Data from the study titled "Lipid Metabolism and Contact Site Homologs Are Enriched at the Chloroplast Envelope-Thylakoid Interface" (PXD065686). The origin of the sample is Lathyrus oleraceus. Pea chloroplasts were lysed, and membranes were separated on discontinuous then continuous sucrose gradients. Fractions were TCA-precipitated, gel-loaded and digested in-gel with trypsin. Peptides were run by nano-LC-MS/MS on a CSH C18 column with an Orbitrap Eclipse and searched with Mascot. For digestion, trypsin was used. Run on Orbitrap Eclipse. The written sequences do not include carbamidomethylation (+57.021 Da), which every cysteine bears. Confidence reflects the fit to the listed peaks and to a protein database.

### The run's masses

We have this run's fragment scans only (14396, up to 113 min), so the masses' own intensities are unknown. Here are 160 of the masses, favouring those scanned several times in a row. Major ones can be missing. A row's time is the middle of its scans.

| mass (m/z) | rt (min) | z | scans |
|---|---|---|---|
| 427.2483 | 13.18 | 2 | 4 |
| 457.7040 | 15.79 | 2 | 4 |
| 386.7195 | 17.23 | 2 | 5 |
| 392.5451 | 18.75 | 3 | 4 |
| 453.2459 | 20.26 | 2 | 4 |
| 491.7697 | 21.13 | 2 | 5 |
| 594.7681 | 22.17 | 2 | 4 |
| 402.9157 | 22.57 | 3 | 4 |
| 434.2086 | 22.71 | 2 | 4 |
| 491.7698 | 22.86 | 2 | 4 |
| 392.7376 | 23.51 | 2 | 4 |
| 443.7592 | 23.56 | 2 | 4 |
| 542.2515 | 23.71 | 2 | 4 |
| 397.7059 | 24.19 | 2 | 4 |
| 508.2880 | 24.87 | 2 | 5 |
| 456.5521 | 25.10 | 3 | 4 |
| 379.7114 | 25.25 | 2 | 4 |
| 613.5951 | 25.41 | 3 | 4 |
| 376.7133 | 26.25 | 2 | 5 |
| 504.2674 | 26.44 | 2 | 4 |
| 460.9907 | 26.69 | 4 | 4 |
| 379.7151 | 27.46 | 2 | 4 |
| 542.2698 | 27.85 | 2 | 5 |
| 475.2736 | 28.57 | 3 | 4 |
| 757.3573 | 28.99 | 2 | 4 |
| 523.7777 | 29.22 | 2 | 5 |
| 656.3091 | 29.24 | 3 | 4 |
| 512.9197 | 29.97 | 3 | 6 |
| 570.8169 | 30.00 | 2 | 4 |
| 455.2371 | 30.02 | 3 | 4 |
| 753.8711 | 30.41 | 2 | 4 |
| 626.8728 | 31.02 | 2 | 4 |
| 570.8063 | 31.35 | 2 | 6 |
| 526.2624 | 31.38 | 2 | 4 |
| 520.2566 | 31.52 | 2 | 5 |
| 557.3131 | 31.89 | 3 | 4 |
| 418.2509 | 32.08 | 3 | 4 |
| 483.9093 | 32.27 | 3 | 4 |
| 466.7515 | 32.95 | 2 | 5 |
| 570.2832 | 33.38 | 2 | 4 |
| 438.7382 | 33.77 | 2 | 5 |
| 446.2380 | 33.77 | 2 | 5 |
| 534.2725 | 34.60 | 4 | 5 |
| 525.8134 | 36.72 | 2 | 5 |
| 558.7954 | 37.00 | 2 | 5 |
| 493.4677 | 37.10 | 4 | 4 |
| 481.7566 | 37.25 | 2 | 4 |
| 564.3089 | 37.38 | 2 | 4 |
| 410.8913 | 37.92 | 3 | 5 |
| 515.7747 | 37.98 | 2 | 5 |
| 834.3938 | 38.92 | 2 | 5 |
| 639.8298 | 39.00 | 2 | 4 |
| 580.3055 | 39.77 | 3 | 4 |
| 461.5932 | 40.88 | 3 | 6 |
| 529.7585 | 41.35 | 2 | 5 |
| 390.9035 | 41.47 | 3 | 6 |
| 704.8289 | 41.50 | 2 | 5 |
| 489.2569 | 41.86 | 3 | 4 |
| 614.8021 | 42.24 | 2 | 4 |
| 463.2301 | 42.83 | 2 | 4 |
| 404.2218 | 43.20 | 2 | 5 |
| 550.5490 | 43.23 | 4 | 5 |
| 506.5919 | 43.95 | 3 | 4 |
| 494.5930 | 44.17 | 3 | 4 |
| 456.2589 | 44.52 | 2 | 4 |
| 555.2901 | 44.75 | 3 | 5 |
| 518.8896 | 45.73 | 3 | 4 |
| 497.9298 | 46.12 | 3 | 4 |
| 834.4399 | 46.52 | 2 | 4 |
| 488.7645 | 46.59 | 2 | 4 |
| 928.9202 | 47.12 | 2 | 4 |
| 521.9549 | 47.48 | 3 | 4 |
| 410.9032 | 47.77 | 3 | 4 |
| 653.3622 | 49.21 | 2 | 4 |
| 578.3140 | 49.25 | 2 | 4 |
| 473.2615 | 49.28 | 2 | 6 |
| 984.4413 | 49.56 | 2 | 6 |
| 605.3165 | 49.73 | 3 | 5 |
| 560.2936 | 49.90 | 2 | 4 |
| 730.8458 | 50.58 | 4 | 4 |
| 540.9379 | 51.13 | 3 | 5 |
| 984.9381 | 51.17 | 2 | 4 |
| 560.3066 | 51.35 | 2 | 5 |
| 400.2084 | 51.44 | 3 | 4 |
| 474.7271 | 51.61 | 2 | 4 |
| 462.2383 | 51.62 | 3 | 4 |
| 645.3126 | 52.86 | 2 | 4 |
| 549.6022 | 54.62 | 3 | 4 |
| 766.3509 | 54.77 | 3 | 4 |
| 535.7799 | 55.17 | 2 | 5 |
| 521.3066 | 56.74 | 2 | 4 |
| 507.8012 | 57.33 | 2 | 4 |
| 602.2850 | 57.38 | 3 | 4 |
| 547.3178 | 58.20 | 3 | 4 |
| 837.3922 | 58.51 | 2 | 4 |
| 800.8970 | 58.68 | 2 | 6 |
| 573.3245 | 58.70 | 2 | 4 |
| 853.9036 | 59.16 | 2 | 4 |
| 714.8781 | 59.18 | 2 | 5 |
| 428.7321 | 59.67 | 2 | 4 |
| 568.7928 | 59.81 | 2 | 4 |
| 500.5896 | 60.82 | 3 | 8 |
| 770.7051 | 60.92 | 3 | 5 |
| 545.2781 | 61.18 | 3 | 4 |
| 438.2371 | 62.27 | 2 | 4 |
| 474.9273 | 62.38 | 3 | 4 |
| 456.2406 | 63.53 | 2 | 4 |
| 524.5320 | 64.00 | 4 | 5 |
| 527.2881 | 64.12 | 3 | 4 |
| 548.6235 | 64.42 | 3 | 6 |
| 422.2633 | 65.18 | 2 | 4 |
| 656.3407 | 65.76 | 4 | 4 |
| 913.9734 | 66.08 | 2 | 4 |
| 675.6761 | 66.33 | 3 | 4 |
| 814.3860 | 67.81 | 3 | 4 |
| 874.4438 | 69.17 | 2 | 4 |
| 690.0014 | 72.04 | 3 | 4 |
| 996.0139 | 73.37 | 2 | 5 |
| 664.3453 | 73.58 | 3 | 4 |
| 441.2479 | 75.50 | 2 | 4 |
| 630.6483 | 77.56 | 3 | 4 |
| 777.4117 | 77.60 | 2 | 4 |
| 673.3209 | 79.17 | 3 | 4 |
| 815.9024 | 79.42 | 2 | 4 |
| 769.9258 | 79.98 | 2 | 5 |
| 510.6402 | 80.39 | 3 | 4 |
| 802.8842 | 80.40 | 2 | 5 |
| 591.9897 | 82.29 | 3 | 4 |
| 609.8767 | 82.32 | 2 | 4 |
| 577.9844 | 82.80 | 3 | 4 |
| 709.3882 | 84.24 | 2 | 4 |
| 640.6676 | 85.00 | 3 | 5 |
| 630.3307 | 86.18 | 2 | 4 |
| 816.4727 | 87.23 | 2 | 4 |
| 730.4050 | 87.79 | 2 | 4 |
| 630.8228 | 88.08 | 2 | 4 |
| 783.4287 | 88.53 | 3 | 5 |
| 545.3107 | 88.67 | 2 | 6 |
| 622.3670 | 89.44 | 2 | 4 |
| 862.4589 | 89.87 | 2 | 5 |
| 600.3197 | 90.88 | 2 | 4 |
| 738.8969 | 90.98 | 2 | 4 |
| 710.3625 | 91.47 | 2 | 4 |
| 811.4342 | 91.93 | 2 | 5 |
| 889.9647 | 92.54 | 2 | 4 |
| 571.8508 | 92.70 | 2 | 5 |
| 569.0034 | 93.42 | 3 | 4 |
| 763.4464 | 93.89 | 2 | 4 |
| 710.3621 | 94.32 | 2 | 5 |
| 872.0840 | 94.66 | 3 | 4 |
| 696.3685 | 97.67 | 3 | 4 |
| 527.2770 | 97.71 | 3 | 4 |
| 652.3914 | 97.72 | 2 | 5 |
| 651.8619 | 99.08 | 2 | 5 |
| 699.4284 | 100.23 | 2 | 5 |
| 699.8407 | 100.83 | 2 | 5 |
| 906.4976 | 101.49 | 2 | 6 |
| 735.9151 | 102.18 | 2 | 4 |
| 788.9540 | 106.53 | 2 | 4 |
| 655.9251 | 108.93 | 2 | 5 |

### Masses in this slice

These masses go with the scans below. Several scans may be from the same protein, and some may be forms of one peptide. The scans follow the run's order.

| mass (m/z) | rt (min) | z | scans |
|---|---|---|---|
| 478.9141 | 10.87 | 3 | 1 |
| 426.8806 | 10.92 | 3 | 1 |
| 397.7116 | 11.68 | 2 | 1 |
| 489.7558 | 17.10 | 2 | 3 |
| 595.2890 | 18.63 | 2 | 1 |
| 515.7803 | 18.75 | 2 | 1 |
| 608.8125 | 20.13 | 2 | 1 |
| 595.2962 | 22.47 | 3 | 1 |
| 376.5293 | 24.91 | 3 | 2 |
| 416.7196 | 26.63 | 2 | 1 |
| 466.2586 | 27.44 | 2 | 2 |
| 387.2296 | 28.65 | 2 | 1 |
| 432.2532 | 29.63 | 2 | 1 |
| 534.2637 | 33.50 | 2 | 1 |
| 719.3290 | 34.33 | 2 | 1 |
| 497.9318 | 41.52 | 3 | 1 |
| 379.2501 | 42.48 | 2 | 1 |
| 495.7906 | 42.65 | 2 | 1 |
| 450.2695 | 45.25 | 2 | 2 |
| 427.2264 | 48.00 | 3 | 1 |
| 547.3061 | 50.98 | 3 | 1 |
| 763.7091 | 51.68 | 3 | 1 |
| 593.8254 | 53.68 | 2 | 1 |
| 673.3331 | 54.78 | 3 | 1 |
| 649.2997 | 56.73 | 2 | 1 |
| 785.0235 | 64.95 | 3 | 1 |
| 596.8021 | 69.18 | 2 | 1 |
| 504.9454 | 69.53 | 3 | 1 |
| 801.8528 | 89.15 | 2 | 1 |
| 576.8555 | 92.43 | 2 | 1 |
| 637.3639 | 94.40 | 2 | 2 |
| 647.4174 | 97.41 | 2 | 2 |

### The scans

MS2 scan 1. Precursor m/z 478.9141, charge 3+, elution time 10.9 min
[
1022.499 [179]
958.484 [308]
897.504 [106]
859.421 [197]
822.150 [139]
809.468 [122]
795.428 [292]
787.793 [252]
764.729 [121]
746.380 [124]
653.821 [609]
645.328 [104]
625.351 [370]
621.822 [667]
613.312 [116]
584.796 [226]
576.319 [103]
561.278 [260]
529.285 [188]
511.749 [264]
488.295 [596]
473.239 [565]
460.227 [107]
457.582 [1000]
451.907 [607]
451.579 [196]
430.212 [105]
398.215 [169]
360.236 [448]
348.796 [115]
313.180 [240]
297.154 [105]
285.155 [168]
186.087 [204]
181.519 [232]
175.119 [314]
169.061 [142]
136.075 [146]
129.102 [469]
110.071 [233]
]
Annotated peaks: 175.119 [y1], 360.236 [y3], 488.295 [y4], 625.351 [y5], 313.180 [y5^2+], 859.421 [y7], 430.212 [y7^2+], 1022.499 [y8], 511.749 [y8^2+], 561.278 [y9^2+], 653.821 [y11^2+], 576.319 [b5], 795.428 [y7-CH4SO], 398.215 [y7-CH4SO^2+], 958.484 [y8-CH4SO], 529.285 [y9-CH4SO^2+], 621.822 [y11-CH4SO^2+], 297.154 [b3-NH3], 645.328 [b6-H2O], 746.380 [b7-CH4SO], 457.582 [prec-CH4SO^3+], 473.239 [prec-NH3^3+], 186.087 [internal-GQ], 285.155 [internal-GQV], 110.071 [imm(H)], 136.075 [imm(Y)]
Call: KGQVYSM(+15.99)HQGKR
Estimated probability: 99%

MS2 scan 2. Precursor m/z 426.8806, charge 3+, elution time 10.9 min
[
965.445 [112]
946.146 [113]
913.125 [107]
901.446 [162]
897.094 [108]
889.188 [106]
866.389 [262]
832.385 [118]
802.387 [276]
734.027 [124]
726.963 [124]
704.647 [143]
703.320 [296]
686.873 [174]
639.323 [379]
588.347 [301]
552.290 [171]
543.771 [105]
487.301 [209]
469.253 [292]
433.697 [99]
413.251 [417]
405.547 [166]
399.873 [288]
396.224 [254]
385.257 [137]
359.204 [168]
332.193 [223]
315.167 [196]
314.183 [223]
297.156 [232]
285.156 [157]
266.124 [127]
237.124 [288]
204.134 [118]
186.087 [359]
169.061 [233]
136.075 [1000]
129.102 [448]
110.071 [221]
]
Compared with scan 1, this peptide measures about 156.10 Da lighter. Moved by the same mass: scan 1's y3 to 204.134 (y2 here), y4 to 332.193 (y3 here), y5 to 469.253 (y4 here), y7 to 703.320 (y6 here), y8 to 866.389 (y7 here).
Annotated peaks: 204.134 [y2], 332.193 [y3], 469.253 [y4], 703.320 [y6], 866.389 [y7], 433.697 [y7^2+], 965.445 [y8], 314.183 [b3], 413.251 [b4], 129.102 [y1-H2O], 315.167 [y3-NH3], 552.290 [y5-CH4SO], 639.323 [y6-CH4SO], 802.387 [y7-CH4SO], 297.156 [b3-NH3], 396.224 [b4-NH3], 385.257 [a4], 405.547 [prec-CH4SO^3+], 186.087 [internal-GQ], 266.124 [internal-HQ], 285.156 [internal-GQV], 110.071 [imm(H)], 136.075 [imm(Y)]
Call: KGQVYSM(+15.99)HQGK
Estimated probability: 99%

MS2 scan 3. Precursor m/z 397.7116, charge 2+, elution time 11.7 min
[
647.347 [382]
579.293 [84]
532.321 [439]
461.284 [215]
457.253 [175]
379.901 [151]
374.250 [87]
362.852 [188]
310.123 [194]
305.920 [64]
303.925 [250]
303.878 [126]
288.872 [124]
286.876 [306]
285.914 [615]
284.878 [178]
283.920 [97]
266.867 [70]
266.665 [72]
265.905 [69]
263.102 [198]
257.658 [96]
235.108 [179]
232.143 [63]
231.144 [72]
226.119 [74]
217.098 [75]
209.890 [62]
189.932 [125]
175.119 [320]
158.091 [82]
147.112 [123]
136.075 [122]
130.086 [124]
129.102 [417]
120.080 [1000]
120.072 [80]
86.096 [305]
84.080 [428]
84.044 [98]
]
Annotated peaks: 175.119 [y1], 374.250 [y3], 461.284 [y4], 231.144 [y4^2+], 532.321 [y5], 266.665 [y5^2+], 647.347 [y6], 263.102 [b2], 158.091 [y1-NH3], 257.658 [y5-H2O^2+], 235.108 [a2], 84.080 [imm(K-NH3)], 120.080 [imm(F)]
Call: FDASAKR
Estimated probability: 98%

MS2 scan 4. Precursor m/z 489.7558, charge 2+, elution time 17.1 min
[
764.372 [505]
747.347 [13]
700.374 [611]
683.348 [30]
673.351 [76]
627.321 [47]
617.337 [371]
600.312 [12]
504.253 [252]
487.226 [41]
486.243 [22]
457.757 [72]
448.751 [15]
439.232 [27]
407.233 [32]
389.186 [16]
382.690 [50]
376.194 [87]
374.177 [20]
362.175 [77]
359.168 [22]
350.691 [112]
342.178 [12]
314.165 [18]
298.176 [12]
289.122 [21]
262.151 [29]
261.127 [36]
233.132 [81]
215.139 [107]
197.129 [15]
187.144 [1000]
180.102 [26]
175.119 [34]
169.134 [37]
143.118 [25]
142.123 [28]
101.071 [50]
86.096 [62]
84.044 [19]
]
Annotated peaks: 175.119 [y1], 262.151 [y2], 376.194 [y3], 504.253 [y4], 617.337 [y5], 764.372 [y6], 382.690 [y6^2+], 439.232 [y7^2+], 215.139 [b2], 362.175 [b3], 359.168 [y3-NH3], 486.243 [y4-H2O], 487.226 [y4-NH3], 600.312 [y5-NH3], 700.374 [y6-CH4SO], 747.347 [y6-NH3], 350.691 [y6-CH4SO^2+], 374.177 [y6-NH3^2+], 407.233 [y7-CH4SO^2+], 197.129 [b2-H2O], 298.176 [b3-CH4SO], 187.144 [a2], 457.757 [prec-CH4SO^2+], 233.132 [internal-IM(+15.99)-CO], 261.127 [internal-IM(+15.99)], 389.186 [internal-M(+15.99)IQ], 84.044 [imm(Q-NH3)], 86.096 [imm(L/I)], 101.071 [imm(Q)]
Call: TIM(+15.99)IQNSR
Estimated probability: 99%

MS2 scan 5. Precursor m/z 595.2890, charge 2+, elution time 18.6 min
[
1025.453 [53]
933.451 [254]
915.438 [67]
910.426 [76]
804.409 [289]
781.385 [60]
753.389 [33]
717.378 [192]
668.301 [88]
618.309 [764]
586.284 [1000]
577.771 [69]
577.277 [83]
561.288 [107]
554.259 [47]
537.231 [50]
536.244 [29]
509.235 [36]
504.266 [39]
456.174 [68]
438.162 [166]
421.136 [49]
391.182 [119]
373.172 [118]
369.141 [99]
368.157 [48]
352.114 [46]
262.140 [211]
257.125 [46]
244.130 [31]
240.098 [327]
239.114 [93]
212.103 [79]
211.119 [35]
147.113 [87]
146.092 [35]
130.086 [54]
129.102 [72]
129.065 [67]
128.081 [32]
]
Annotated peaks: 147.113 [y1], 262.140 [y2], 391.182 [y3], 504.266 [y4], 561.288 [y5], 618.309 [y6], 717.378 [y7], 804.409 [y8], 933.451 [y9], 257.125 [b2], 129.102 [y1-H2O], 130.086 [y1-NH3], 244.130 [y2-H2O], 373.172 [y3-H2O], 915.438 [y9-H2O], 239.114 [b2-H2O], 240.098 [b2-NH3], 368.157 [b3-H2O], 369.141 [b3-NH3], 456.174 [b4-NH3], 554.259 [b5-H2O], 668.301 [b7-H2O], 781.385 [b8-H2O], 910.426 [b9-H2O], 1025.453 [b10-H2O], 586.284 [prec-H2O^2+]
Call: QQESVGGIEDK
Estimated probability: 99%

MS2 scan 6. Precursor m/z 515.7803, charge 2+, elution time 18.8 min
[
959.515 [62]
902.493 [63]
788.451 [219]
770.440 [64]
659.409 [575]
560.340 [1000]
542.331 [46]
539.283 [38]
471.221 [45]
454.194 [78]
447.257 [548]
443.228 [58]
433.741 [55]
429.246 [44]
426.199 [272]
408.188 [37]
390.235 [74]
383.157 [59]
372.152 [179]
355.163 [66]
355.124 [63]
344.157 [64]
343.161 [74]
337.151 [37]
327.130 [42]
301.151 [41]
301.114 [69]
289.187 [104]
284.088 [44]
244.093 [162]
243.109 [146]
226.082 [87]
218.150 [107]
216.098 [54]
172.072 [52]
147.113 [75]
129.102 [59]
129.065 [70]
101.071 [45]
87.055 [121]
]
Annotated peaks: 147.113 [y1], 218.150 [y2], 289.187 [y3], 390.235 [y4], 447.257 [y5], 560.340 [y6], 659.409 [y7], 788.451 [y8], 902.493 [y9], 959.515 [y10], 129.065 [b2], 243.109 [b3], 372.152 [b4], 471.221 [b5], 129.102 [y1-H2O], 429.246 [y5-H2O], 542.331 [y6-H2O], 770.440 [y8-H2O], 226.082 [b3-NH3], 355.124 [b4-NH3], 454.194 [b5-NH3], 101.071 [a2], 344.157 [a4], 443.228 [a5], 172.072 [internal-GN], 216.098 [internal-NE-CO], 244.093 [internal-NE], 301.114 [internal-GNE], 301.151 [internal-GTAA], 343.161 [internal-NEV], 87.055 [imm(N)]
Call: AGNEVLGTAAK
Estimated probability: 99%

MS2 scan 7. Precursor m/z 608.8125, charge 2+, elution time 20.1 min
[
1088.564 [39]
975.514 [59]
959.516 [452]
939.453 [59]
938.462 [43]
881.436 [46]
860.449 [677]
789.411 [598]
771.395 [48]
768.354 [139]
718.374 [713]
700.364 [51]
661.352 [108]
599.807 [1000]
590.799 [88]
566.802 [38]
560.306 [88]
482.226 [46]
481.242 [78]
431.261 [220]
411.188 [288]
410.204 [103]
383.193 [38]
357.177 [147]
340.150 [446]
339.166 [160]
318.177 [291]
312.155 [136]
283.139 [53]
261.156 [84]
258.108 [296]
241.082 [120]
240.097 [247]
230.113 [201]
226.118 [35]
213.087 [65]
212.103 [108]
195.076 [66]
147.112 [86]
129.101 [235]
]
Annotated peaks: 147.112 [y1], 261.156 [y2], 318.177 [y3], 431.261 [y4], 560.306 [y5], 661.352 [y6], 718.374 [y7], 789.411 [y8], 860.449 [y9], 959.516 [y10], 1088.564 [y11], 258.108 [b2], 357.177 [b3], 129.101 [y1-H2O], 700.364 [y7-H2O], 771.395 [y8-H2O], 240.097 [b2-H2O], 241.082 [b2-NH3], 339.166 [b3-H2O], 340.150 [b3-NH3], 410.204 [b4-H2O], 411.188 [b4-NH3], 481.242 [b5-H2O], 482.226 [b5-NH3], 768.354 [b8-H2O], 881.436 [b9-H2O], 938.462 [b10-H2O], 230.113 [a2], 599.807 [prec-H2O^2+]
Call: QEVAAGTEIGNK
Estimated probability: 99%

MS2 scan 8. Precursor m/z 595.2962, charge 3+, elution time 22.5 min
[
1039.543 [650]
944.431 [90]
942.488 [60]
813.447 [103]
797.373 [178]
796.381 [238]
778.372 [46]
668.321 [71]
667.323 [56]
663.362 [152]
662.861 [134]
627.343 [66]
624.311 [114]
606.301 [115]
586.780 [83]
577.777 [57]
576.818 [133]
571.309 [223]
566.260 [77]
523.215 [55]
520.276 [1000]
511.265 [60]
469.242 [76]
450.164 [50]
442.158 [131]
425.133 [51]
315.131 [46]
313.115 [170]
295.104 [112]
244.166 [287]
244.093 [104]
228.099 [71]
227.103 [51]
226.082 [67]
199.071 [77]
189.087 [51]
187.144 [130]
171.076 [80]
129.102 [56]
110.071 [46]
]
Annotated peaks: 244.166 [y2], 571.309 [y5], 813.447 [y7], 942.488 [y8], 1039.543 [y9], 520.276 [y9^2+], 576.818 [y10^2+], 627.343 [y11^2+], 662.861 [y12^2+], 129.102 [y1-H2O], 511.265 [y9-H2O^2+], 199.071 [b2-H2O], 313.115 [b3-H2O], 442.158 [b4-H2O], 189.087 [a2], 226.082 [internal-NE-H2O], 227.103 [internal-PE], 244.093 [internal-NE], 315.131 [internal-NEA], 469.242 [internal-PENK], 663.362 [y12^2+ M+1]
Call: ESNEATIPENKPTEPK
Estimated probability: 99%

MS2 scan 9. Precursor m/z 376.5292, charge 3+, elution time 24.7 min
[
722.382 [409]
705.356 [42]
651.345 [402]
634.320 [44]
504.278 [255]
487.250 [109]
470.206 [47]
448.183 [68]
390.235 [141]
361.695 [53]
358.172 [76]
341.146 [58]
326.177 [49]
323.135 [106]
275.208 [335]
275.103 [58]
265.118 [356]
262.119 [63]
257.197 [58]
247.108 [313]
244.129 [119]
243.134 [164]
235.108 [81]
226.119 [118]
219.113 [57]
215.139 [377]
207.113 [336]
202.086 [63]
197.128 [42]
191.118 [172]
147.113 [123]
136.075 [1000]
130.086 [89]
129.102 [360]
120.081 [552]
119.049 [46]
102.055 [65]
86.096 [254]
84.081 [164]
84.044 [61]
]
Annotated peaks: 147.113 [y1], 275.208 [y2], 390.235 [y3], 504.278 [y4], 651.345 [y5], 326.177 [y5^2+], 722.382 [y6], 361.695 [y6^2+], 243.134 [b2], 129.102 [y1-H2O], 130.086 [y1-NH3], 257.197 [y2-H2O], 487.250 [y4-NH3], 244.129 [y4-NH3^2+], 634.320 [y5-NH3], 705.356 [y6-NH3], 215.139 [a2], 191.118 [internal-AF-CO], 207.113 [internal-YA-CO], 219.113 [internal-AF], 235.108 [internal-YA], 262.119 [internal-FN], 358.172 [internal-NDK], 448.183 [internal-AFND], 84.044 [imm(E-H2O)], 84.081 [imm(K-NH3)], 86.096 [imm(L/I)], 102.055 [imm(E)], 120.081 [imm(F)], 136.075 [imm(Y)]
Call: LEYAFNDKK
Estimated probability: 99%

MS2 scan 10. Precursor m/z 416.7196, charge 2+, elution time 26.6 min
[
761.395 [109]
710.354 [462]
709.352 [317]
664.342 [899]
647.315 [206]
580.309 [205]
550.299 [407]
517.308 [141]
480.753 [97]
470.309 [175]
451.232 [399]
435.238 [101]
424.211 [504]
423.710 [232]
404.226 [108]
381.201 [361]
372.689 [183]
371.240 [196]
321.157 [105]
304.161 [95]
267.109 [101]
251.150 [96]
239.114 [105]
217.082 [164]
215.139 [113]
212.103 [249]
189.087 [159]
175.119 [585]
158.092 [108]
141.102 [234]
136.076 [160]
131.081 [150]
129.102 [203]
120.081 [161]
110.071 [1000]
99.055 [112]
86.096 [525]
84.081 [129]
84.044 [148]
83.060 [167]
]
Annotated peaks: 175.119 [y1], 304.161 [y2], 451.232 [y3], 550.299 [y4], 664.342 [y5], 761.395 [y6], 381.201 [y6^2+], 158.092 [y1-NH3], 647.315 [y5-NH3], 372.689 [y6-NH3^2+], 141.102 [a2], 84.044 [imm(E-H2O)], 120.081 [imm(F)]
Call: APNVFER
Estimated probability: 99%

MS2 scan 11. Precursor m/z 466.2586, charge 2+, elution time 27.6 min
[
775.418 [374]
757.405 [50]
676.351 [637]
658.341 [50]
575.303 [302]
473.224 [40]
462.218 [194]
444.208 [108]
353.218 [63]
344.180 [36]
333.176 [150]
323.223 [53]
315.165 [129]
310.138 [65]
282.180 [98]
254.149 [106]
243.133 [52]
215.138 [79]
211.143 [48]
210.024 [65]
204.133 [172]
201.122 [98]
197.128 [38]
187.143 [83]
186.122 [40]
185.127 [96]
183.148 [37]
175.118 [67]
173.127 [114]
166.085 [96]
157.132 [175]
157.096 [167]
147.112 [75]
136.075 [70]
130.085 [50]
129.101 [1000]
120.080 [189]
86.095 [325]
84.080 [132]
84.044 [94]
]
Annotated peaks: 147.112 [y1], 204.133 [y2], 333.176 [y3], 462.218 [y4], 575.303 [y5], 676.351 [y6], 775.418 [y7], 157.096 [b2], 130.085 [y1-NH3], 186.122 [y2-H2O], 315.165 [y3-H2O], 444.208 [y4-H2O], 658.341 [y6-H2O], 757.405 [y7-H2O], 129.101 [a2], 173.127 [internal-VT-CO], 187.143 [internal-TL-CO], 197.128 [internal-TL-H2O], 201.122 [internal-VT], 215.138 [internal-TL], 243.133 [internal-LE], 344.180 [internal-TLE], 473.224 [internal-TLEE], 84.044 [imm(E-H2O)], 84.080 [imm(K-NH3)], 86.095 [imm(L/I)]
Call: GVVTLEEGK
Estimated probability: 99%

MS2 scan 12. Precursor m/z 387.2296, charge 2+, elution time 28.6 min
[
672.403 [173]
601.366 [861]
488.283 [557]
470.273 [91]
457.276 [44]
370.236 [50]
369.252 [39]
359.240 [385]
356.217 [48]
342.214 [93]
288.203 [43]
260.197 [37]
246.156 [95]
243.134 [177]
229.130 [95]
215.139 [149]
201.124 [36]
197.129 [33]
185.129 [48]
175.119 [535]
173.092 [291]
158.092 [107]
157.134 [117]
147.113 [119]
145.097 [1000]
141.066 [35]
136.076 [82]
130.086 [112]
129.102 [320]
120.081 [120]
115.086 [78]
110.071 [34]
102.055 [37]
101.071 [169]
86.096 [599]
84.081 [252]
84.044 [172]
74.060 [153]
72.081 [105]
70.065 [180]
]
Annotated peaks: 175.119 [y1], 246.156 [y2], 359.240 [y3], 488.283 [y4], 601.366 [y5], 672.403 [y6], 173.092 [b2], 158.092 [y1-NH3], 229.130 [y2-NH3], 342.214 [y3-NH3], 470.273 [y4-H2O], 74.060 [a1], 145.097 [a2], 157.134 [internal-AL-CO], 185.129 [internal-AL], 215.139 [internal-LE-CO], 243.134 [internal-LE], 356.217 [internal-LEL], 84.044 [imm(E-H2O)], 86.096 [imm(L/I)], 102.055 [imm(E)]
Call: TALELAR
Estimated probability: 99%

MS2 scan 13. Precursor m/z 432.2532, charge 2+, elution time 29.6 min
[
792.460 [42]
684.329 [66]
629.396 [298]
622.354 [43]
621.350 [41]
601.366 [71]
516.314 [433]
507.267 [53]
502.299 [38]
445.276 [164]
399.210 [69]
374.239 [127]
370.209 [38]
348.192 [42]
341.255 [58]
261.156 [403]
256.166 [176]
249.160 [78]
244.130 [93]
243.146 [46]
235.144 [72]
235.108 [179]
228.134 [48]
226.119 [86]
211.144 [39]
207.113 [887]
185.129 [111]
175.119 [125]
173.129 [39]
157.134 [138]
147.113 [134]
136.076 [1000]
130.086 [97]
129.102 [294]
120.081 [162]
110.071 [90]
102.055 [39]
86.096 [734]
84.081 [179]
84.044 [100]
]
Annotated peaks: 147.113 [y1], 261.156 [y2], 374.239 [y3], 445.276 [y4], 516.314 [y5], 629.396 [y6], 792.460 [y7], 235.108 [b2], 348.192 [b3], 129.102 [y1-H2O], 130.086 [y1-NH3], 243.146 [y2-H2O], 244.130 [y2-NH3], 207.113 [a2], 157.134 [internal-IA-CO], 185.129 [internal-IA], 228.134 [internal-IN], 256.166 [internal-IAA], 370.209 [internal-AAIN], 84.081 [imm(K-NH3)], 86.096 [imm(L/I)], 136.076 [imm(Y)]
Call: AYIAAINK
Estimated probability: 99%

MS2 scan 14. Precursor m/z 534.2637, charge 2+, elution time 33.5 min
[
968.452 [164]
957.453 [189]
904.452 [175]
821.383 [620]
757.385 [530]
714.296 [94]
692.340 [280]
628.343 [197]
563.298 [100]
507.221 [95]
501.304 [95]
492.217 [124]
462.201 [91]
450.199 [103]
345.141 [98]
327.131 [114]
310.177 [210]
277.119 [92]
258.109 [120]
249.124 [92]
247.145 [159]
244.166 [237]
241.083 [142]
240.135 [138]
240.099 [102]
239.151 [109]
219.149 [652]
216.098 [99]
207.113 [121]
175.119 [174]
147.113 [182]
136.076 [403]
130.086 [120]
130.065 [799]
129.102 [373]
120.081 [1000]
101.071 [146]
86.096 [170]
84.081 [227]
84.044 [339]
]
Annotated peaks: 175.119 [y1], 563.298 [y4], 692.340 [y5], 821.383 [y6], 968.452 [y7], 247.145 [b2], 628.343 [y5-CH4SO], 757.385 [y6-CH4SO], 904.452 [y7-CH4SO], 219.149 [a2], 84.044 [imm(E-H2O)], 86.096 [imm(L/I)], 101.071 [imm(Q)], 120.081 [imm(F)]
Call: VFEEM(+15.99)LQR
Estimated probability: 99%

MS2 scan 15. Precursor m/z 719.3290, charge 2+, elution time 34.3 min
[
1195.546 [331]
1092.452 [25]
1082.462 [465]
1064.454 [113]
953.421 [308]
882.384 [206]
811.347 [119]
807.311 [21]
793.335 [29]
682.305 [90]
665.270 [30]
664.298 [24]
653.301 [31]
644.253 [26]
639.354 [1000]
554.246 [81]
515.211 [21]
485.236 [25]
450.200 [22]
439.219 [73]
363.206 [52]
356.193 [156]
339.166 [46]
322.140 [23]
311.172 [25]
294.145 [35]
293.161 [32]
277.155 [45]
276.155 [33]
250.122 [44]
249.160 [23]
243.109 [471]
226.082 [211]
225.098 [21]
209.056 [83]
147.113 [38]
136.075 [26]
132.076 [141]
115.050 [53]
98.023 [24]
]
Annotated peaks: 147.113 [y1], 276.155 [y2], 439.219 [y3], 554.246 [y4], 682.305 [y5], 811.347 [y6], 882.384 [y7], 953.421 [y8], 1082.462 [y9], 1195.546 [y10], 243.109 [b2], 356.193 [b3], 485.236 [b4], 664.298 [y5-H2O], 793.335 [y6-H2O], 1064.454 [y9-H2O], 653.301 [y11-H2O^2+], 225.098 [b2-H2O], 226.082 [b2-NH3], 339.166 [b3-NH3], 136.075 [imm(Y)]
Call: NQIEAAEQDYEK
Estimated probability: 99%

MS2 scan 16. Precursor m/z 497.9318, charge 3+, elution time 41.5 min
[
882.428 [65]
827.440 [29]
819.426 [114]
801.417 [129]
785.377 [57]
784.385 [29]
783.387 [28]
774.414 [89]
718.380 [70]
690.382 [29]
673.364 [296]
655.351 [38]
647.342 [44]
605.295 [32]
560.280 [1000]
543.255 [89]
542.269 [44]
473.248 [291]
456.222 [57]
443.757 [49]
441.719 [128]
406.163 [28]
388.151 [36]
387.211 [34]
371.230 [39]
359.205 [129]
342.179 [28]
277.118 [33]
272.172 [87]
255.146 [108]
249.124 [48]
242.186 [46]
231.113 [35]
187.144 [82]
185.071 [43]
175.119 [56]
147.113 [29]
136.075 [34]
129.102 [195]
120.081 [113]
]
Annotated peaks: 175.119 [y1], 272.172 [y2], 359.205 [y3], 473.248 [y4], 560.280 [y5], 673.364 [y6], 774.414 [y7], 242.186 [b2], 371.230 [b3], 647.342 [b5], 718.380 [b6], 819.426 [b7], 255.146 [y2-NH3], 342.179 [y3-NH3], 456.222 [y4-NH3], 542.269 [y5-H2O], 543.255 [y5-NH3], 655.351 [y6-H2O], 827.440 [y8-H2O], 801.417 [b7-H2O], 690.382 [a6], 249.124 [internal-EF-CO], 277.118 [internal-EF], 388.151 [internal-EFE-H2O], 406.163 [internal-EFE], 120.081 [imm(F)]
Call: LKEFEATLSNSPR
Estimated probability: 98%

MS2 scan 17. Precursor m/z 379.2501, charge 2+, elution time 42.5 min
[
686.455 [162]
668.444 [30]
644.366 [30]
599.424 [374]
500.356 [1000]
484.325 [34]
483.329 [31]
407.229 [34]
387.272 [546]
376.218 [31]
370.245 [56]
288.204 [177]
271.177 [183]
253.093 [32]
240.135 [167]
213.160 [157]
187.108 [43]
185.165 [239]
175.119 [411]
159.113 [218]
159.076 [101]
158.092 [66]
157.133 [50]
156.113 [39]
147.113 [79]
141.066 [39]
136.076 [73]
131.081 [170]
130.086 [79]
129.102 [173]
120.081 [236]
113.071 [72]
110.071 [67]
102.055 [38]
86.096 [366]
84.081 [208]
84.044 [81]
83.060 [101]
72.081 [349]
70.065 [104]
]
Annotated peaks: 175.119 [y1], 288.204 [y2], 387.272 [y3], 500.356 [y4], 599.424 [y5], 686.455 [y6], 159.076 [b2], 158.092 [y1-NH3], 271.177 [y2-NH3], 483.329 [y4-NH3], 668.444 [y6-H2O], 141.066 [b2-H2O], 240.135 [b3-H2O], 131.081 [a2], 370.245 [prec-H2O^2+], 159.113 [internal-SV-CO], 185.165 [internal-VL-CO], 187.108 [internal-SV], 213.160 [internal-VL], 72.081 [imm(V)], 86.096 [imm(L/I)]
Call: ASVLVLR
Estimated probability: 99%

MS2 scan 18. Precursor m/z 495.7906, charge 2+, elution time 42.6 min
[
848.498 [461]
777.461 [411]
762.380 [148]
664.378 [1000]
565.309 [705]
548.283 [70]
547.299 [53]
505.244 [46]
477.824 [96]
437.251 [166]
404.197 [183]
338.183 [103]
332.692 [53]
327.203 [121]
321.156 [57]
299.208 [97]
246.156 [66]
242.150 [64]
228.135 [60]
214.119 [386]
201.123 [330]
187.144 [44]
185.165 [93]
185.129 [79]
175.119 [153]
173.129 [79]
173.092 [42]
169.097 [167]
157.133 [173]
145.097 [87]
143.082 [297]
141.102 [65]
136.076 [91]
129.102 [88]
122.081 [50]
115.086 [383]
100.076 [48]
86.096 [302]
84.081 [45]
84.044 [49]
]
Annotated peaks: 175.119 [y1], 338.183 [y2], 437.251 [y3], 565.309 [y4], 664.378 [y5], 332.692 [y5^2+], 777.461 [y6], 848.498 [y7], 143.082 [b2], 214.119 [b3], 327.203 [b4], 321.156 [y2-NH3], 547.299 [y4-H2O], 548.283 [y4-NH3], 115.086 [a2], 299.208 [a4], 157.133 [internal-AL-CO], 185.129 [internal-AL], 228.135 [internal-VQ], 84.044 [imm(Q-NH3)], 86.096 [imm(L/I)], 136.076 [imm(Y)]
Call: AAALVQVYR
Estimated probability: 99%

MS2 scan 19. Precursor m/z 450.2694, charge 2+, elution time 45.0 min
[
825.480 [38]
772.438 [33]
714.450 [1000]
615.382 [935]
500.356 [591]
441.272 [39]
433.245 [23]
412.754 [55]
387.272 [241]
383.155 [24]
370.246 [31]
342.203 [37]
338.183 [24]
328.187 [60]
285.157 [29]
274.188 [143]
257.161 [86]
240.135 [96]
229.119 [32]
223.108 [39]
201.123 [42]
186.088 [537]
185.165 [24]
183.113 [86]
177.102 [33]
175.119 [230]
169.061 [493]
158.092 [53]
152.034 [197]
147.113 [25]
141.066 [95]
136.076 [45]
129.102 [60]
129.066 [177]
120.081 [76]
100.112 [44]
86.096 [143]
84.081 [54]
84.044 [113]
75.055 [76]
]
Annotated peaks: 175.119 [y1], 274.188 [y2], 387.272 [y3], 500.356 [y4], 615.382 [y5], 714.450 [y6], 186.088 [b2], 285.157 [b3], 370.246 [y3-NH3], 825.480 [y7-NH3], 412.754 [y7-H2O^2+], 169.061 [b2-NH3], 383.155 [b4-NH3], 158.092 [a2], 257.161 [a3], 201.123 [internal-DL-CO], 229.119 [internal-DL], 328.187 [internal-VDL], 342.203 [internal-DLI], 441.272 [internal-VDLI], 84.044 [imm(Q-NH3)], 86.096 [imm(L/I)]
Call: GQVDLIVR
Estimated probability: 99%

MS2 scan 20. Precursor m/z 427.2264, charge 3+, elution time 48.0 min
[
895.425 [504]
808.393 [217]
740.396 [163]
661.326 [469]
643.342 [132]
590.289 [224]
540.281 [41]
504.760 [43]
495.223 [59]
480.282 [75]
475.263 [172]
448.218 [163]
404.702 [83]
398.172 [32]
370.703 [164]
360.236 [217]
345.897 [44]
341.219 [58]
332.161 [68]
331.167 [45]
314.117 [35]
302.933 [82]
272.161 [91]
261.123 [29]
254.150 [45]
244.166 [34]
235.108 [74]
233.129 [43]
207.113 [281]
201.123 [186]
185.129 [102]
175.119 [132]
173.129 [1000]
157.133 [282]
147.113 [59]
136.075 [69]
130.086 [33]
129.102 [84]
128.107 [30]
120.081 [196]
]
Annotated peaks: 175.119 [y1], 360.236 [y3], 475.263 [y4], 590.289 [y5], 661.326 [y6], 331.167 [y6^2+], 808.393 [y7], 404.702 [y7^2+], 895.425 [y8], 448.218 [y8^2+], 504.760 [y9^2+], 540.281 [y10^2+], 201.123 [b2], 272.161 [b3], 254.150 [b3-H2O], 173.129 [a2], 244.166 [a3], 157.133 [internal-LA-CO], 185.129 [internal-LA], 207.113 [internal-SF-CO], 235.108 [internal-SF], 120.081 [imm(F)]
Call: SLALSFADDGKR
Estimated probability: 99%

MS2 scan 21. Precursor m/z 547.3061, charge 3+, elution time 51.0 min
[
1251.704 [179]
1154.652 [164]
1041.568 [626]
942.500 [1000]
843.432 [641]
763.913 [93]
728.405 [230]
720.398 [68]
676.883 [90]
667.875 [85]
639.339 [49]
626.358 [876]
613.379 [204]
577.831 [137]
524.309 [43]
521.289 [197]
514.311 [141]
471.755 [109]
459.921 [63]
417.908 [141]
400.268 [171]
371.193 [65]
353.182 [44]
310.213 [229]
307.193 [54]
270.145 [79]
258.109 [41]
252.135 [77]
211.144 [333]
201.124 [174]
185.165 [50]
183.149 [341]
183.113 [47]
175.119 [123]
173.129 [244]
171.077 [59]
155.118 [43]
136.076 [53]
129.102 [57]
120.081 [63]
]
Annotated peaks: 175.119 [y1], 400.268 [y3], 514.311 [y4], 613.379 [y5], 307.193 [y5^2+], 728.405 [y6], 843.432 [y7], 942.500 [y8], 471.755 [y8^2+], 1041.568 [y9], 521.289 [y9^2+], 1154.652 [y10], 577.831 [y10^2+], 1251.704 [y11], 626.358 [y11^2+], 676.883 [y12^2+], 720.398 [y13^2+], 763.913 [y14^2+], 201.124 [b2], 667.875 [y12-H2O^2+], 183.113 [b2-H2O], 270.145 [b3-H2O], 371.193 [b4-H2O], 173.129 [a2], 183.149 [internal-PL-CO], 211.144 [internal-PL], 310.213 [internal-PLV], 524.309 [internal-PLVVD], 639.339 [internal-PLVVDD]
Call: LSSTPLVVDDVNPKR
Estimated probability: 99%

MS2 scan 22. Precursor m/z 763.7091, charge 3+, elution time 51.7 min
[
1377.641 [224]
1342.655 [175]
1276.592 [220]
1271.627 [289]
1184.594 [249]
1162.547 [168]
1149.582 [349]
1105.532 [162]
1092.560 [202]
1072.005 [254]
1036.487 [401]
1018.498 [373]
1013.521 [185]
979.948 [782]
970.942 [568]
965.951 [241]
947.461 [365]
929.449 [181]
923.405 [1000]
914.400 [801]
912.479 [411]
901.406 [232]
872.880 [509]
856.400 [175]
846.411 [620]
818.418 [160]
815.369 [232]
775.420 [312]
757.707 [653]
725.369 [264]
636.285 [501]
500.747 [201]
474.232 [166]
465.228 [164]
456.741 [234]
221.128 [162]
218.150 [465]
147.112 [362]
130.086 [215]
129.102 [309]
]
Annotated peaks: 147.112 [y1], 218.150 [y2], 775.420 [y7], 912.479 [y8], 456.741 [y8^2+], 1013.521 [y9], 1184.594 [y11], 1271.627 [y12], 1342.655 [y13], 725.369 [y20^3+], 846.411 [b7], 947.461 [b8], 474.232 [b8^2+], 1018.498 [b9], 1105.532 [b10], 1162.547 [b11], 1276.592 [b12], 1377.641 [b13], 815.369 [b15^2+], 872.880 [b16^2+], 923.405 [b17^2+], 979.948 [b18^2+], 1036.487 [b19^2+], 1072.005 [b20^2+], 129.102 [y1-H2O], 130.086 [y1-NH3], 818.418 [y16-H2O^2+], 929.449 [b8-H2O], 465.228 [b8-H2O^2+], 500.747 [b9-H2O^2+], 914.400 [b17-H2O^2+], 970.942 [b18-H2O^2+], 757.707 [prec-H2O^3+]
Call: DRYNSPLTASGNTHDDTLLAK
Estimated probability: 99%

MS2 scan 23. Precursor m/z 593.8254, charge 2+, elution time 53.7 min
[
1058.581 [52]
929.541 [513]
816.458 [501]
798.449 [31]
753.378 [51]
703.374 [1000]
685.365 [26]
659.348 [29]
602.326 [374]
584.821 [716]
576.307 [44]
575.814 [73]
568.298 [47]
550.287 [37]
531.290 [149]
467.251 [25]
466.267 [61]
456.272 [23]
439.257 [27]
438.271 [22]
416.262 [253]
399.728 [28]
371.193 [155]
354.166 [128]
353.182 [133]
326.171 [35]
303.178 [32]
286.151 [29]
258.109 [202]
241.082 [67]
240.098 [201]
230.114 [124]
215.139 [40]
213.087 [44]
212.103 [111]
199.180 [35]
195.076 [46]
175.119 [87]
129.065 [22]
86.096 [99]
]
Annotated peaks: 175.119 [y1], 303.178 [y2], 416.262 [y3], 531.290 [y4], 602.326 [y5], 703.374 [y6], 816.458 [y7], 929.541 [y8], 1058.581 [y9], 258.109 [b2], 371.193 [b3], 286.151 [y2-NH3], 685.365 [y6-H2O], 798.449 [y7-H2O], 399.728 [y7-H2O^2+], 456.272 [y8-H2O^2+], 240.098 [b2-H2O], 241.082 [b2-NH3], 353.182 [b3-H2O], 354.166 [b3-NH3], 466.267 [b4-H2O], 467.251 [b4-NH3], 568.298 [b5-NH3], 753.378 [b7-H2O], 230.114 [a2], 584.821 [prec-H2O^2+], 215.139 [internal-LT], 86.096 [imm(L/I)]
Call: QELLTADLQR
Estimated probability: 99%

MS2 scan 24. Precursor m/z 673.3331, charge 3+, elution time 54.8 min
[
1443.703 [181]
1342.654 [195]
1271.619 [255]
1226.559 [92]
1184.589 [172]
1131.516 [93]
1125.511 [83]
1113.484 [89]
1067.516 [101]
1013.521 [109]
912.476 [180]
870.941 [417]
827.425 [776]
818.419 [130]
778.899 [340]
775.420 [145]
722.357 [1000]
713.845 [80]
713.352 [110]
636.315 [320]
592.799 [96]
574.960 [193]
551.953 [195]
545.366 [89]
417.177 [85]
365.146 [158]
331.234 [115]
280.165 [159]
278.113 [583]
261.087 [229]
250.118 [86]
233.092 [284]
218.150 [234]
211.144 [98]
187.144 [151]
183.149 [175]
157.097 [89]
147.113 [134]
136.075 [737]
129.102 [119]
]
Against scan 22, the neutral mass is about 271.13 Da lighter. Shared peaks include scan 22's y1, y2, y7, y8, y9, y11, y12 and y13.
Annotated peaks: 147.113 [y1], 218.150 [y2], 331.234 [y3], 545.366 [y5], 775.420 [y7], 912.476 [y8], 1013.521 [y9], 1184.589 [y11], 592.799 [y11^2+], 1271.619 [y12], 636.315 [y12^2+], 1342.654 [y13], 1443.703 [y14], 722.357 [y14^2+], 778.899 [y15^2+], 827.425 [y16^2+], 551.953 [y16^3+], 870.941 [y17^2+], 278.113 [b2], 365.146 [b3], 129.102 [y1-H2O], 713.352 [y14-H2O^2+], 713.845 [y14-NH3^2+], 818.419 [y16-H2O^2+], 261.087 [b2-NH3], 250.118 [a2], 183.149 [internal-PL-CO], 211.144 [internal-PL], 136.075 [imm(Y)]
Call: YNSPLTASGNTHDDTLLAK
Estimated probability: 99%

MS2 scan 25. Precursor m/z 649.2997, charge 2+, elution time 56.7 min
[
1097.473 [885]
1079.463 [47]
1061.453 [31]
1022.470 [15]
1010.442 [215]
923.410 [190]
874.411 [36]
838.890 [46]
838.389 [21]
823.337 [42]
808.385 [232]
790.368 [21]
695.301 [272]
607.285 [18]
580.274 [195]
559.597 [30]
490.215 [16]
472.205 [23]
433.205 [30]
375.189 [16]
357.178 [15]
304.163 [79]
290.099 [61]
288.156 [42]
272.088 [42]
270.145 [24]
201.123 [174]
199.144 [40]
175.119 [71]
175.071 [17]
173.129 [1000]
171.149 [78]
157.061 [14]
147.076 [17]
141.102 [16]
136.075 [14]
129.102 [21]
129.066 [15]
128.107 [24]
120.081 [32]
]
Annotated peaks: 175.119 [y1], 304.163 [y2], 433.205 [y3], 580.274 [y4], 695.301 [y5], 808.385 [y6], 923.410 [y7], 1010.442 [y8], 1097.473 [y9], 201.123 [b2], 288.156 [b3], 375.189 [b4], 490.215 [b5], 790.368 [y6-H2O], 1079.463 [y9-H2O], 270.145 [b3-H2O], 357.178 [b4-H2O], 472.205 [b5-H2O], 173.129 [a2], 147.076 [internal-SS-CO], 157.061 [internal-SS-H2O], 175.071 [internal-SS], 272.088 [internal-SSD-H2O], 290.099 [internal-SSD], 120.081 [imm(F)]
Call: SISSDIDFEER
Estimated probability: 99%

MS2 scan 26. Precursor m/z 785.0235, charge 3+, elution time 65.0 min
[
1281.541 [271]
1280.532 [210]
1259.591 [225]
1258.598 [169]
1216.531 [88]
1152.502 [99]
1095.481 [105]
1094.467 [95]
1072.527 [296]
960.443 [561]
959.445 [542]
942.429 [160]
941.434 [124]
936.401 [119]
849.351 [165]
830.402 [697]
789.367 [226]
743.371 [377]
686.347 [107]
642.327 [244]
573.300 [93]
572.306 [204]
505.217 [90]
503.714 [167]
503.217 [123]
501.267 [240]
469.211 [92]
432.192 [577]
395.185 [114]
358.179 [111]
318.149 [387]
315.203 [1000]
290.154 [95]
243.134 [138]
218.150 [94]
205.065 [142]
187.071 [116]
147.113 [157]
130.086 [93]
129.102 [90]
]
Annotated peaks: no ion series assigned
Call: none found

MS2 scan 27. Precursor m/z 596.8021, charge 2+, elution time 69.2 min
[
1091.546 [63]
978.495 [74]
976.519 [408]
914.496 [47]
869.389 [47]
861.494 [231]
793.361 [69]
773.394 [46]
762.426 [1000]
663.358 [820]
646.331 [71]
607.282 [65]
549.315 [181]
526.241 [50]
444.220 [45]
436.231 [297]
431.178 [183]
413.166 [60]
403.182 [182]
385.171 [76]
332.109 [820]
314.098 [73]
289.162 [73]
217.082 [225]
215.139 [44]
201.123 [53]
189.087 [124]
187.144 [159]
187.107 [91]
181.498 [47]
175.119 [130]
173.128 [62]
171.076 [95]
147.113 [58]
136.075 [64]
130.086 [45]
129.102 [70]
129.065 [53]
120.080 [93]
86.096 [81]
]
Annotated peaks: 175.119 [y1], 289.162 [y2], 436.231 [y3], 549.315 [y4], 663.358 [y5], 762.426 [y6], 861.494 [y7], 976.519 [y8], 1091.546 [y9], 217.082 [b2], 332.109 [b3], 431.178 [b4], 646.331 [y5-NH3], 314.098 [b3-H2O], 413.166 [b4-H2O], 189.087 [a2], 403.182 [a4], 86.096 [imm(L/I)], 120.080 [imm(F)]
Call: TDDVVNIFNR
Estimated probability: 99%

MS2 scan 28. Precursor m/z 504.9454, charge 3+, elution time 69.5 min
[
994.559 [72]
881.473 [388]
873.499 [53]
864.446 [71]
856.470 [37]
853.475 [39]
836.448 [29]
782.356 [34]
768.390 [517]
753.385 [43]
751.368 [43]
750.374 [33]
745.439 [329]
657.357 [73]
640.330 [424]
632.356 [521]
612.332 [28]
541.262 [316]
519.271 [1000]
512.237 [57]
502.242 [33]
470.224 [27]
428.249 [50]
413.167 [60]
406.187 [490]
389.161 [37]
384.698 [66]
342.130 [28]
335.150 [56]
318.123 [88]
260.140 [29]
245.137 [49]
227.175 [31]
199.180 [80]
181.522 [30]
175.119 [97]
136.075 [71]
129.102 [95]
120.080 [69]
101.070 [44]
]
Annotated peaks: 175.119 [y1], 335.150 [y2], 406.187 [y3], 519.271 [y4], 260.140 [y4^2+], 632.356 [y5], 745.439 [y6], 873.499 [y7], 470.224 [b4], 541.262 [b5], 640.330 [b6], 768.390 [b7], 384.698 [b7^2+], 881.473 [b8], 994.559 [b9], 318.123 [y2-NH3], 389.161 [y3-NH3], 502.242 [y4-NH3], 856.470 [y7-NH3], 750.374 [b7-H2O], 751.368 [b7-NH3], 864.446 [b8-NH3], 612.332 [a6], 853.475 [a8], 199.180 [internal-LL-CO], 227.175 [internal-LL], 342.130 [internal-PDE], 413.167 [internal-PDEA], 512.237 [internal-PDEAV], 101.070 [imm(Q)]
Call: KPDEAVQLLLACR
Estimated probability: 99%

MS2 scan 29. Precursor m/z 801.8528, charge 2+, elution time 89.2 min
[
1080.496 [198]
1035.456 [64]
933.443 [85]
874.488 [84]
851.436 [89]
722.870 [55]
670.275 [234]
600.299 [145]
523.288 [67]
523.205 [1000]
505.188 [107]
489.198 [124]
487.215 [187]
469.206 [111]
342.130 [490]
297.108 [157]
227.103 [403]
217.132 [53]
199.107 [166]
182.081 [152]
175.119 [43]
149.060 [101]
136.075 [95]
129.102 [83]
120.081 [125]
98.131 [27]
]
Annotated peaks: 182.081 [y1], 297.108 [y2], 523.205 [y4], 670.275 [y5], 487.215 [b4], 600.299 [b5], 933.443 [b8], 1080.496 [b9], 505.188 [y4-H2O], 469.206 [b4-H2O], 199.107 [internal-PE-CO], 227.103 [internal-PE], 342.130 [internal-PED], 489.198 [internal-FPED], 120.081 [imm(F)], 136.075 [imm(Y)]
Call: DNKELGFEFPEDY
Estimated probability: 99%

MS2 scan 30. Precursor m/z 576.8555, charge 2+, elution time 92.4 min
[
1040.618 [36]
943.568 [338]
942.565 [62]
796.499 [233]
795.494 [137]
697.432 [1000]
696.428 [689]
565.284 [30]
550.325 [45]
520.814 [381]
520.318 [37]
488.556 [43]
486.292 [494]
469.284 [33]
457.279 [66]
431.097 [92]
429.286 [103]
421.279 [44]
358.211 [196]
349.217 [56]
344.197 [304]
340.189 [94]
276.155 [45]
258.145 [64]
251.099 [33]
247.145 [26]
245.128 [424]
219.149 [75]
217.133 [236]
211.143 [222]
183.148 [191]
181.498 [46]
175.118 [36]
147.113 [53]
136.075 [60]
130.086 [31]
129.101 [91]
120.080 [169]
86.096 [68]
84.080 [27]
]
Annotated peaks: 147.113 [y1], 276.155 [y2], 486.292 [y4], 696.428 [y6], 795.494 [y7], 942.565 [y8], 520.318 [y9^2+], 211.143 [b2], 358.211 [b3], 457.279 [b4], 129.101 [y1-H2O], 130.086 [y1-NH3], 258.145 [y2-H2O], 183.148 [a2], 429.286 [a4], 340.189 [internal-PLE], 344.197 [internal-PFV], 421.279 [internal-PLPL], 550.325 [internal-PLPLE], 84.080 [imm(K-NH3)], 86.096 [imm(L/I)], 120.080 [imm(F)]
Call: LPFVPLPLEK
Estimated probability: 99%

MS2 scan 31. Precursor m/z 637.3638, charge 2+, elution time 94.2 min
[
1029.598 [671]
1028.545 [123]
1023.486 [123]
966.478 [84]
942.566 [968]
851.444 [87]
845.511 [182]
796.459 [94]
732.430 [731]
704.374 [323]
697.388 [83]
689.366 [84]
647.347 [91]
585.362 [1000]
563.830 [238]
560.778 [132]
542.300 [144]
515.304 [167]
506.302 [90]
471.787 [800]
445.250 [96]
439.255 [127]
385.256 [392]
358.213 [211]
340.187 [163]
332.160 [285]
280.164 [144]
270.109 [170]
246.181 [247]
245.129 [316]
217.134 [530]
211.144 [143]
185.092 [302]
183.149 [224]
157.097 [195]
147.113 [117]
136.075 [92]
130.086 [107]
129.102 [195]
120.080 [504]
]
Annotated peaks: 147.113 [y1], 246.181 [y2], 585.362 [y5], 732.430 [y6], 845.511 [y7], 942.566 [y8], 471.787 [y8^2+], 1029.598 [y9], 515.304 [y9^2+], 563.830 [y10^2+], 245.129 [b2], 332.160 [b3], 542.300 [b5], 689.366 [b6], 1028.545 [b9], 129.102 [y1-H2O], 130.086 [y1-NH3], 506.302 [y9-H2O^2+], 217.134 [a2], 157.097 [internal-PS-CO], 183.149 [internal-PL-CO], 185.092 [internal-PS], 211.144 [internal-PL], 340.187 [internal-PIE], 358.213 [internal-PLF], 439.255 [internal-PIEV], 697.388 [internal-PLFPIE], 120.080 [imm(F)]
Call: FPSPLFPIEVK
Estimated probability: 99%

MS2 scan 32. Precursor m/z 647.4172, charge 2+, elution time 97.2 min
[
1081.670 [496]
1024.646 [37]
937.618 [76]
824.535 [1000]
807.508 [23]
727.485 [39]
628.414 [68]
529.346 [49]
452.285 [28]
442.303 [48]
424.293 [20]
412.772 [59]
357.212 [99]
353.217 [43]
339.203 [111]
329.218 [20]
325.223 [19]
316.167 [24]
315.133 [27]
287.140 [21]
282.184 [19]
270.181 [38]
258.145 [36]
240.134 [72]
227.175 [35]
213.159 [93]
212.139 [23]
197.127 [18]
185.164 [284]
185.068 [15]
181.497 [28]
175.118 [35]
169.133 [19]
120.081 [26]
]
Annotated peaks: 175.118 [y1], 529.346 [y5], 628.414 [y6], 727.485 [y7], 824.535 [y8], 412.772 [y8^2+], 937.618 [y9], 1024.646 [y10], 1081.670 [y11], 213.159 [b2], 270.181 [b3], 357.212 [b4], 807.508 [y8-NH3], 339.203 [b4-H2O], 452.285 [b5-H2O], 185.164 [a2], 329.218 [a4], 169.133 [internal-PV-CO], 197.127 [internal-PV], 227.175 [internal-LL], 240.134 [internal-IGS-H2O], 258.145 [internal-IGS], 353.217 [internal-PVVG]
Call: VIGSLPVVGLLAR
Estimated probability: 99%

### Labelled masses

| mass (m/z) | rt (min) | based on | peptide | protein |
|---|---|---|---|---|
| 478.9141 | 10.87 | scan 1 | KGQVYSM(+15.99)HQGKR | Outer envelope protein 80 (A0A9D4X4X6) |
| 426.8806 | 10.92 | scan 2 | KGQVYSM(+15.99)HQGK | Outer envelope protein 80 (A0A9D4X4X6) |
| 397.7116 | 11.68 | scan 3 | FDASAKR | Uncharacterized protein (A0A9D4ZU21) |
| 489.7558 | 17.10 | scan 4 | TIM(+15.99)IQNSR | Outer envelope protein 80 (A0A9D4X4X6) |
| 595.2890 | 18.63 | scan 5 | QQESVGGIEDK | Peroxygenase 5 (A0A9D5A3Y6) |
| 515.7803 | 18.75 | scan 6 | AGNEVLGTAAK | a variant or close relative of RuBisCO large subunit-binding protein subunit beta, chloroplastic (P08927) |
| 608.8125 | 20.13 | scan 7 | QEVAAGTEIGNK | adenylate kinase (A0A9D5BE43) |
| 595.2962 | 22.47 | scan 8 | ESNEATIPENKPTEPK | DNA-binding protein PD2 (O04697) |
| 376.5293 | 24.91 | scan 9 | LEYAFNDKK | Outer envelope protein 80 (A0A9D4X4X6) |
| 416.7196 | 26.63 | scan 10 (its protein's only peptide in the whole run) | APNVFER | Uncharacterized protein (A0A9D5BLJ9) (rests on one peptide) |
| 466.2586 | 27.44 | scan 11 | GVVTLEEGK | RuBisCO large subunit-binding protein subunit beta, chloroplastic (P08927) |
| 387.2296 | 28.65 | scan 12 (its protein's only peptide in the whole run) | TALELAR | Chromo domain-containing protein (A0A9D4ZWE5) (rests on one peptide) |
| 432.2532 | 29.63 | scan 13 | AYIAAINK | 2-isopropylmalate synthase (A0A9D5ABN5) |
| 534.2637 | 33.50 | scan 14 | VFEEM(+15.99)LQR | Pentatricopeptide repeat-containing protein (A0A9D5BNI2) |
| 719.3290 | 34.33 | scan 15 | NQIEAAEQDYEK | a variant or close relative of RuBisCO large subunit-binding protein subunit beta, chloroplastic (P08927) |
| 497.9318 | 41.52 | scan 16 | LKEFEATLSNSPR | Uncharacterized protein (A0A9D5A003) |
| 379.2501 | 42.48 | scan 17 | ASVLVLR | Cis-prenyltransferase (A0A9D4XXT6) |
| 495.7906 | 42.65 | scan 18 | AAALVQVYR | CGL160/ATPI domain-containing protein (A0A9D4VS79) |
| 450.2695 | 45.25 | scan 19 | GQVDLIVR | Outer envelope protein 80 (A0A9D4X4X6) |
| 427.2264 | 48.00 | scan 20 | SLALSFADDGKR | adenylate kinase (A0A9D5BE43) |
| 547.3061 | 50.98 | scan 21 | LSSTPLVVDDVNPKR | Uncharacterized protein (A0A9D4ZU21) |
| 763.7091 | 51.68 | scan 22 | DRYNSPLTASGNTHDDTLLAK | Outer envelope protein 80 (A0A9D4X4X6) |
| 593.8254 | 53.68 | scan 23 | QELLTADLQR | PsbP domain-containing protein 2 (A0A9D5ABA6) |
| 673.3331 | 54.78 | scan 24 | YNSPLTASGNTHDDTLLAK | Outer envelope protein 80 (A0A9D4X4X6) |
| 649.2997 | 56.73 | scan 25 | SISSDIDFEER | Uncharacterized protein (A0A9D5A003) |
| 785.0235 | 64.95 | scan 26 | unassigned | - |
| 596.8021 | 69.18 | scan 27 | TDDVVNIFNR | Pentatricopeptide repeat-containing protein (A0A9D5BNI2) |
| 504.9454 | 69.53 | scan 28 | KPDEAVQLLLACR | Uncharacterized protein (A0A9D5A003) |
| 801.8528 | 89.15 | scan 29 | DNKELGFEFPEDY | CGL160/ATPI domain-containing protein (A0A9D4VS79) |
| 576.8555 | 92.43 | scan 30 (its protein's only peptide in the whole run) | LPFVPLPLEK | 4-hydroxy-tetrahydrodipicolinate synthase (A0A9D4Y2C1) (rests on one peptide) |
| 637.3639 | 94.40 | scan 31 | FPSPLFPIEVK | Peroxygenase 5 (A0A9D5A3Y6) |
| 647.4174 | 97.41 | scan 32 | VIGSLPVVGLLAR | Proteasome subunit alpha type-3 (A0A9D5BF16) |

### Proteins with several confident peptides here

- Scans 1, 2, 4, 9, 19, 22 and 24: 7 peptides of Outer envelope protein 80 (KIW84_057916, A0A9D4X4X6). These scans cover residues 318-329, 412-419, 437-444, 503-523 and 680-688 of its 700 residues.
- Scans 3 and 21: 2 peptides of Uncharacterized protein (KIW84_070139, A0A9D4ZU21). These scans cover residues 63-77 and 155-161 of its 253 residues.
- Scans 5 and 31: 2 peptides of Peroxygenase 5 (KIW84_061258, A0A9D5A3Y6). These scans cover residues 13-23 and 87-97 of its 207 residues.
- Scans 6, 11 and 15: 3 peptides of RuBisCO large subunit-binding protein subunit beta, chloroplastic (P08927) or of its close relatives.
- Scans 7 and 20: 2 peptides of adenylate kinase (KIW84_010529, A0A9D5BE43). These scans cover residues 112-123 and 377-388 of its 595 residues.
- Scans 14 and 27: 2 peptides of Pentatricopeptide repeat-containing protein (KIW84_014756, A0A9D5BNI2). These scans cover residues 168-175 and 443-452 of its 674 residues.
- Scans 16, 25 and 28: 3 peptides of Uncharacterized protein (KIW84_076871, A0A9D5A003). These scans cover residues 90-100, 189-201 and 287-299 of its 436 residues.
- Scans 18 and 29: 2 peptides of CGL160/ATPI domain-containing protein (KIW84_074385, A0A9D4VS79). These scans cover residues 301-322 of its 322 residues.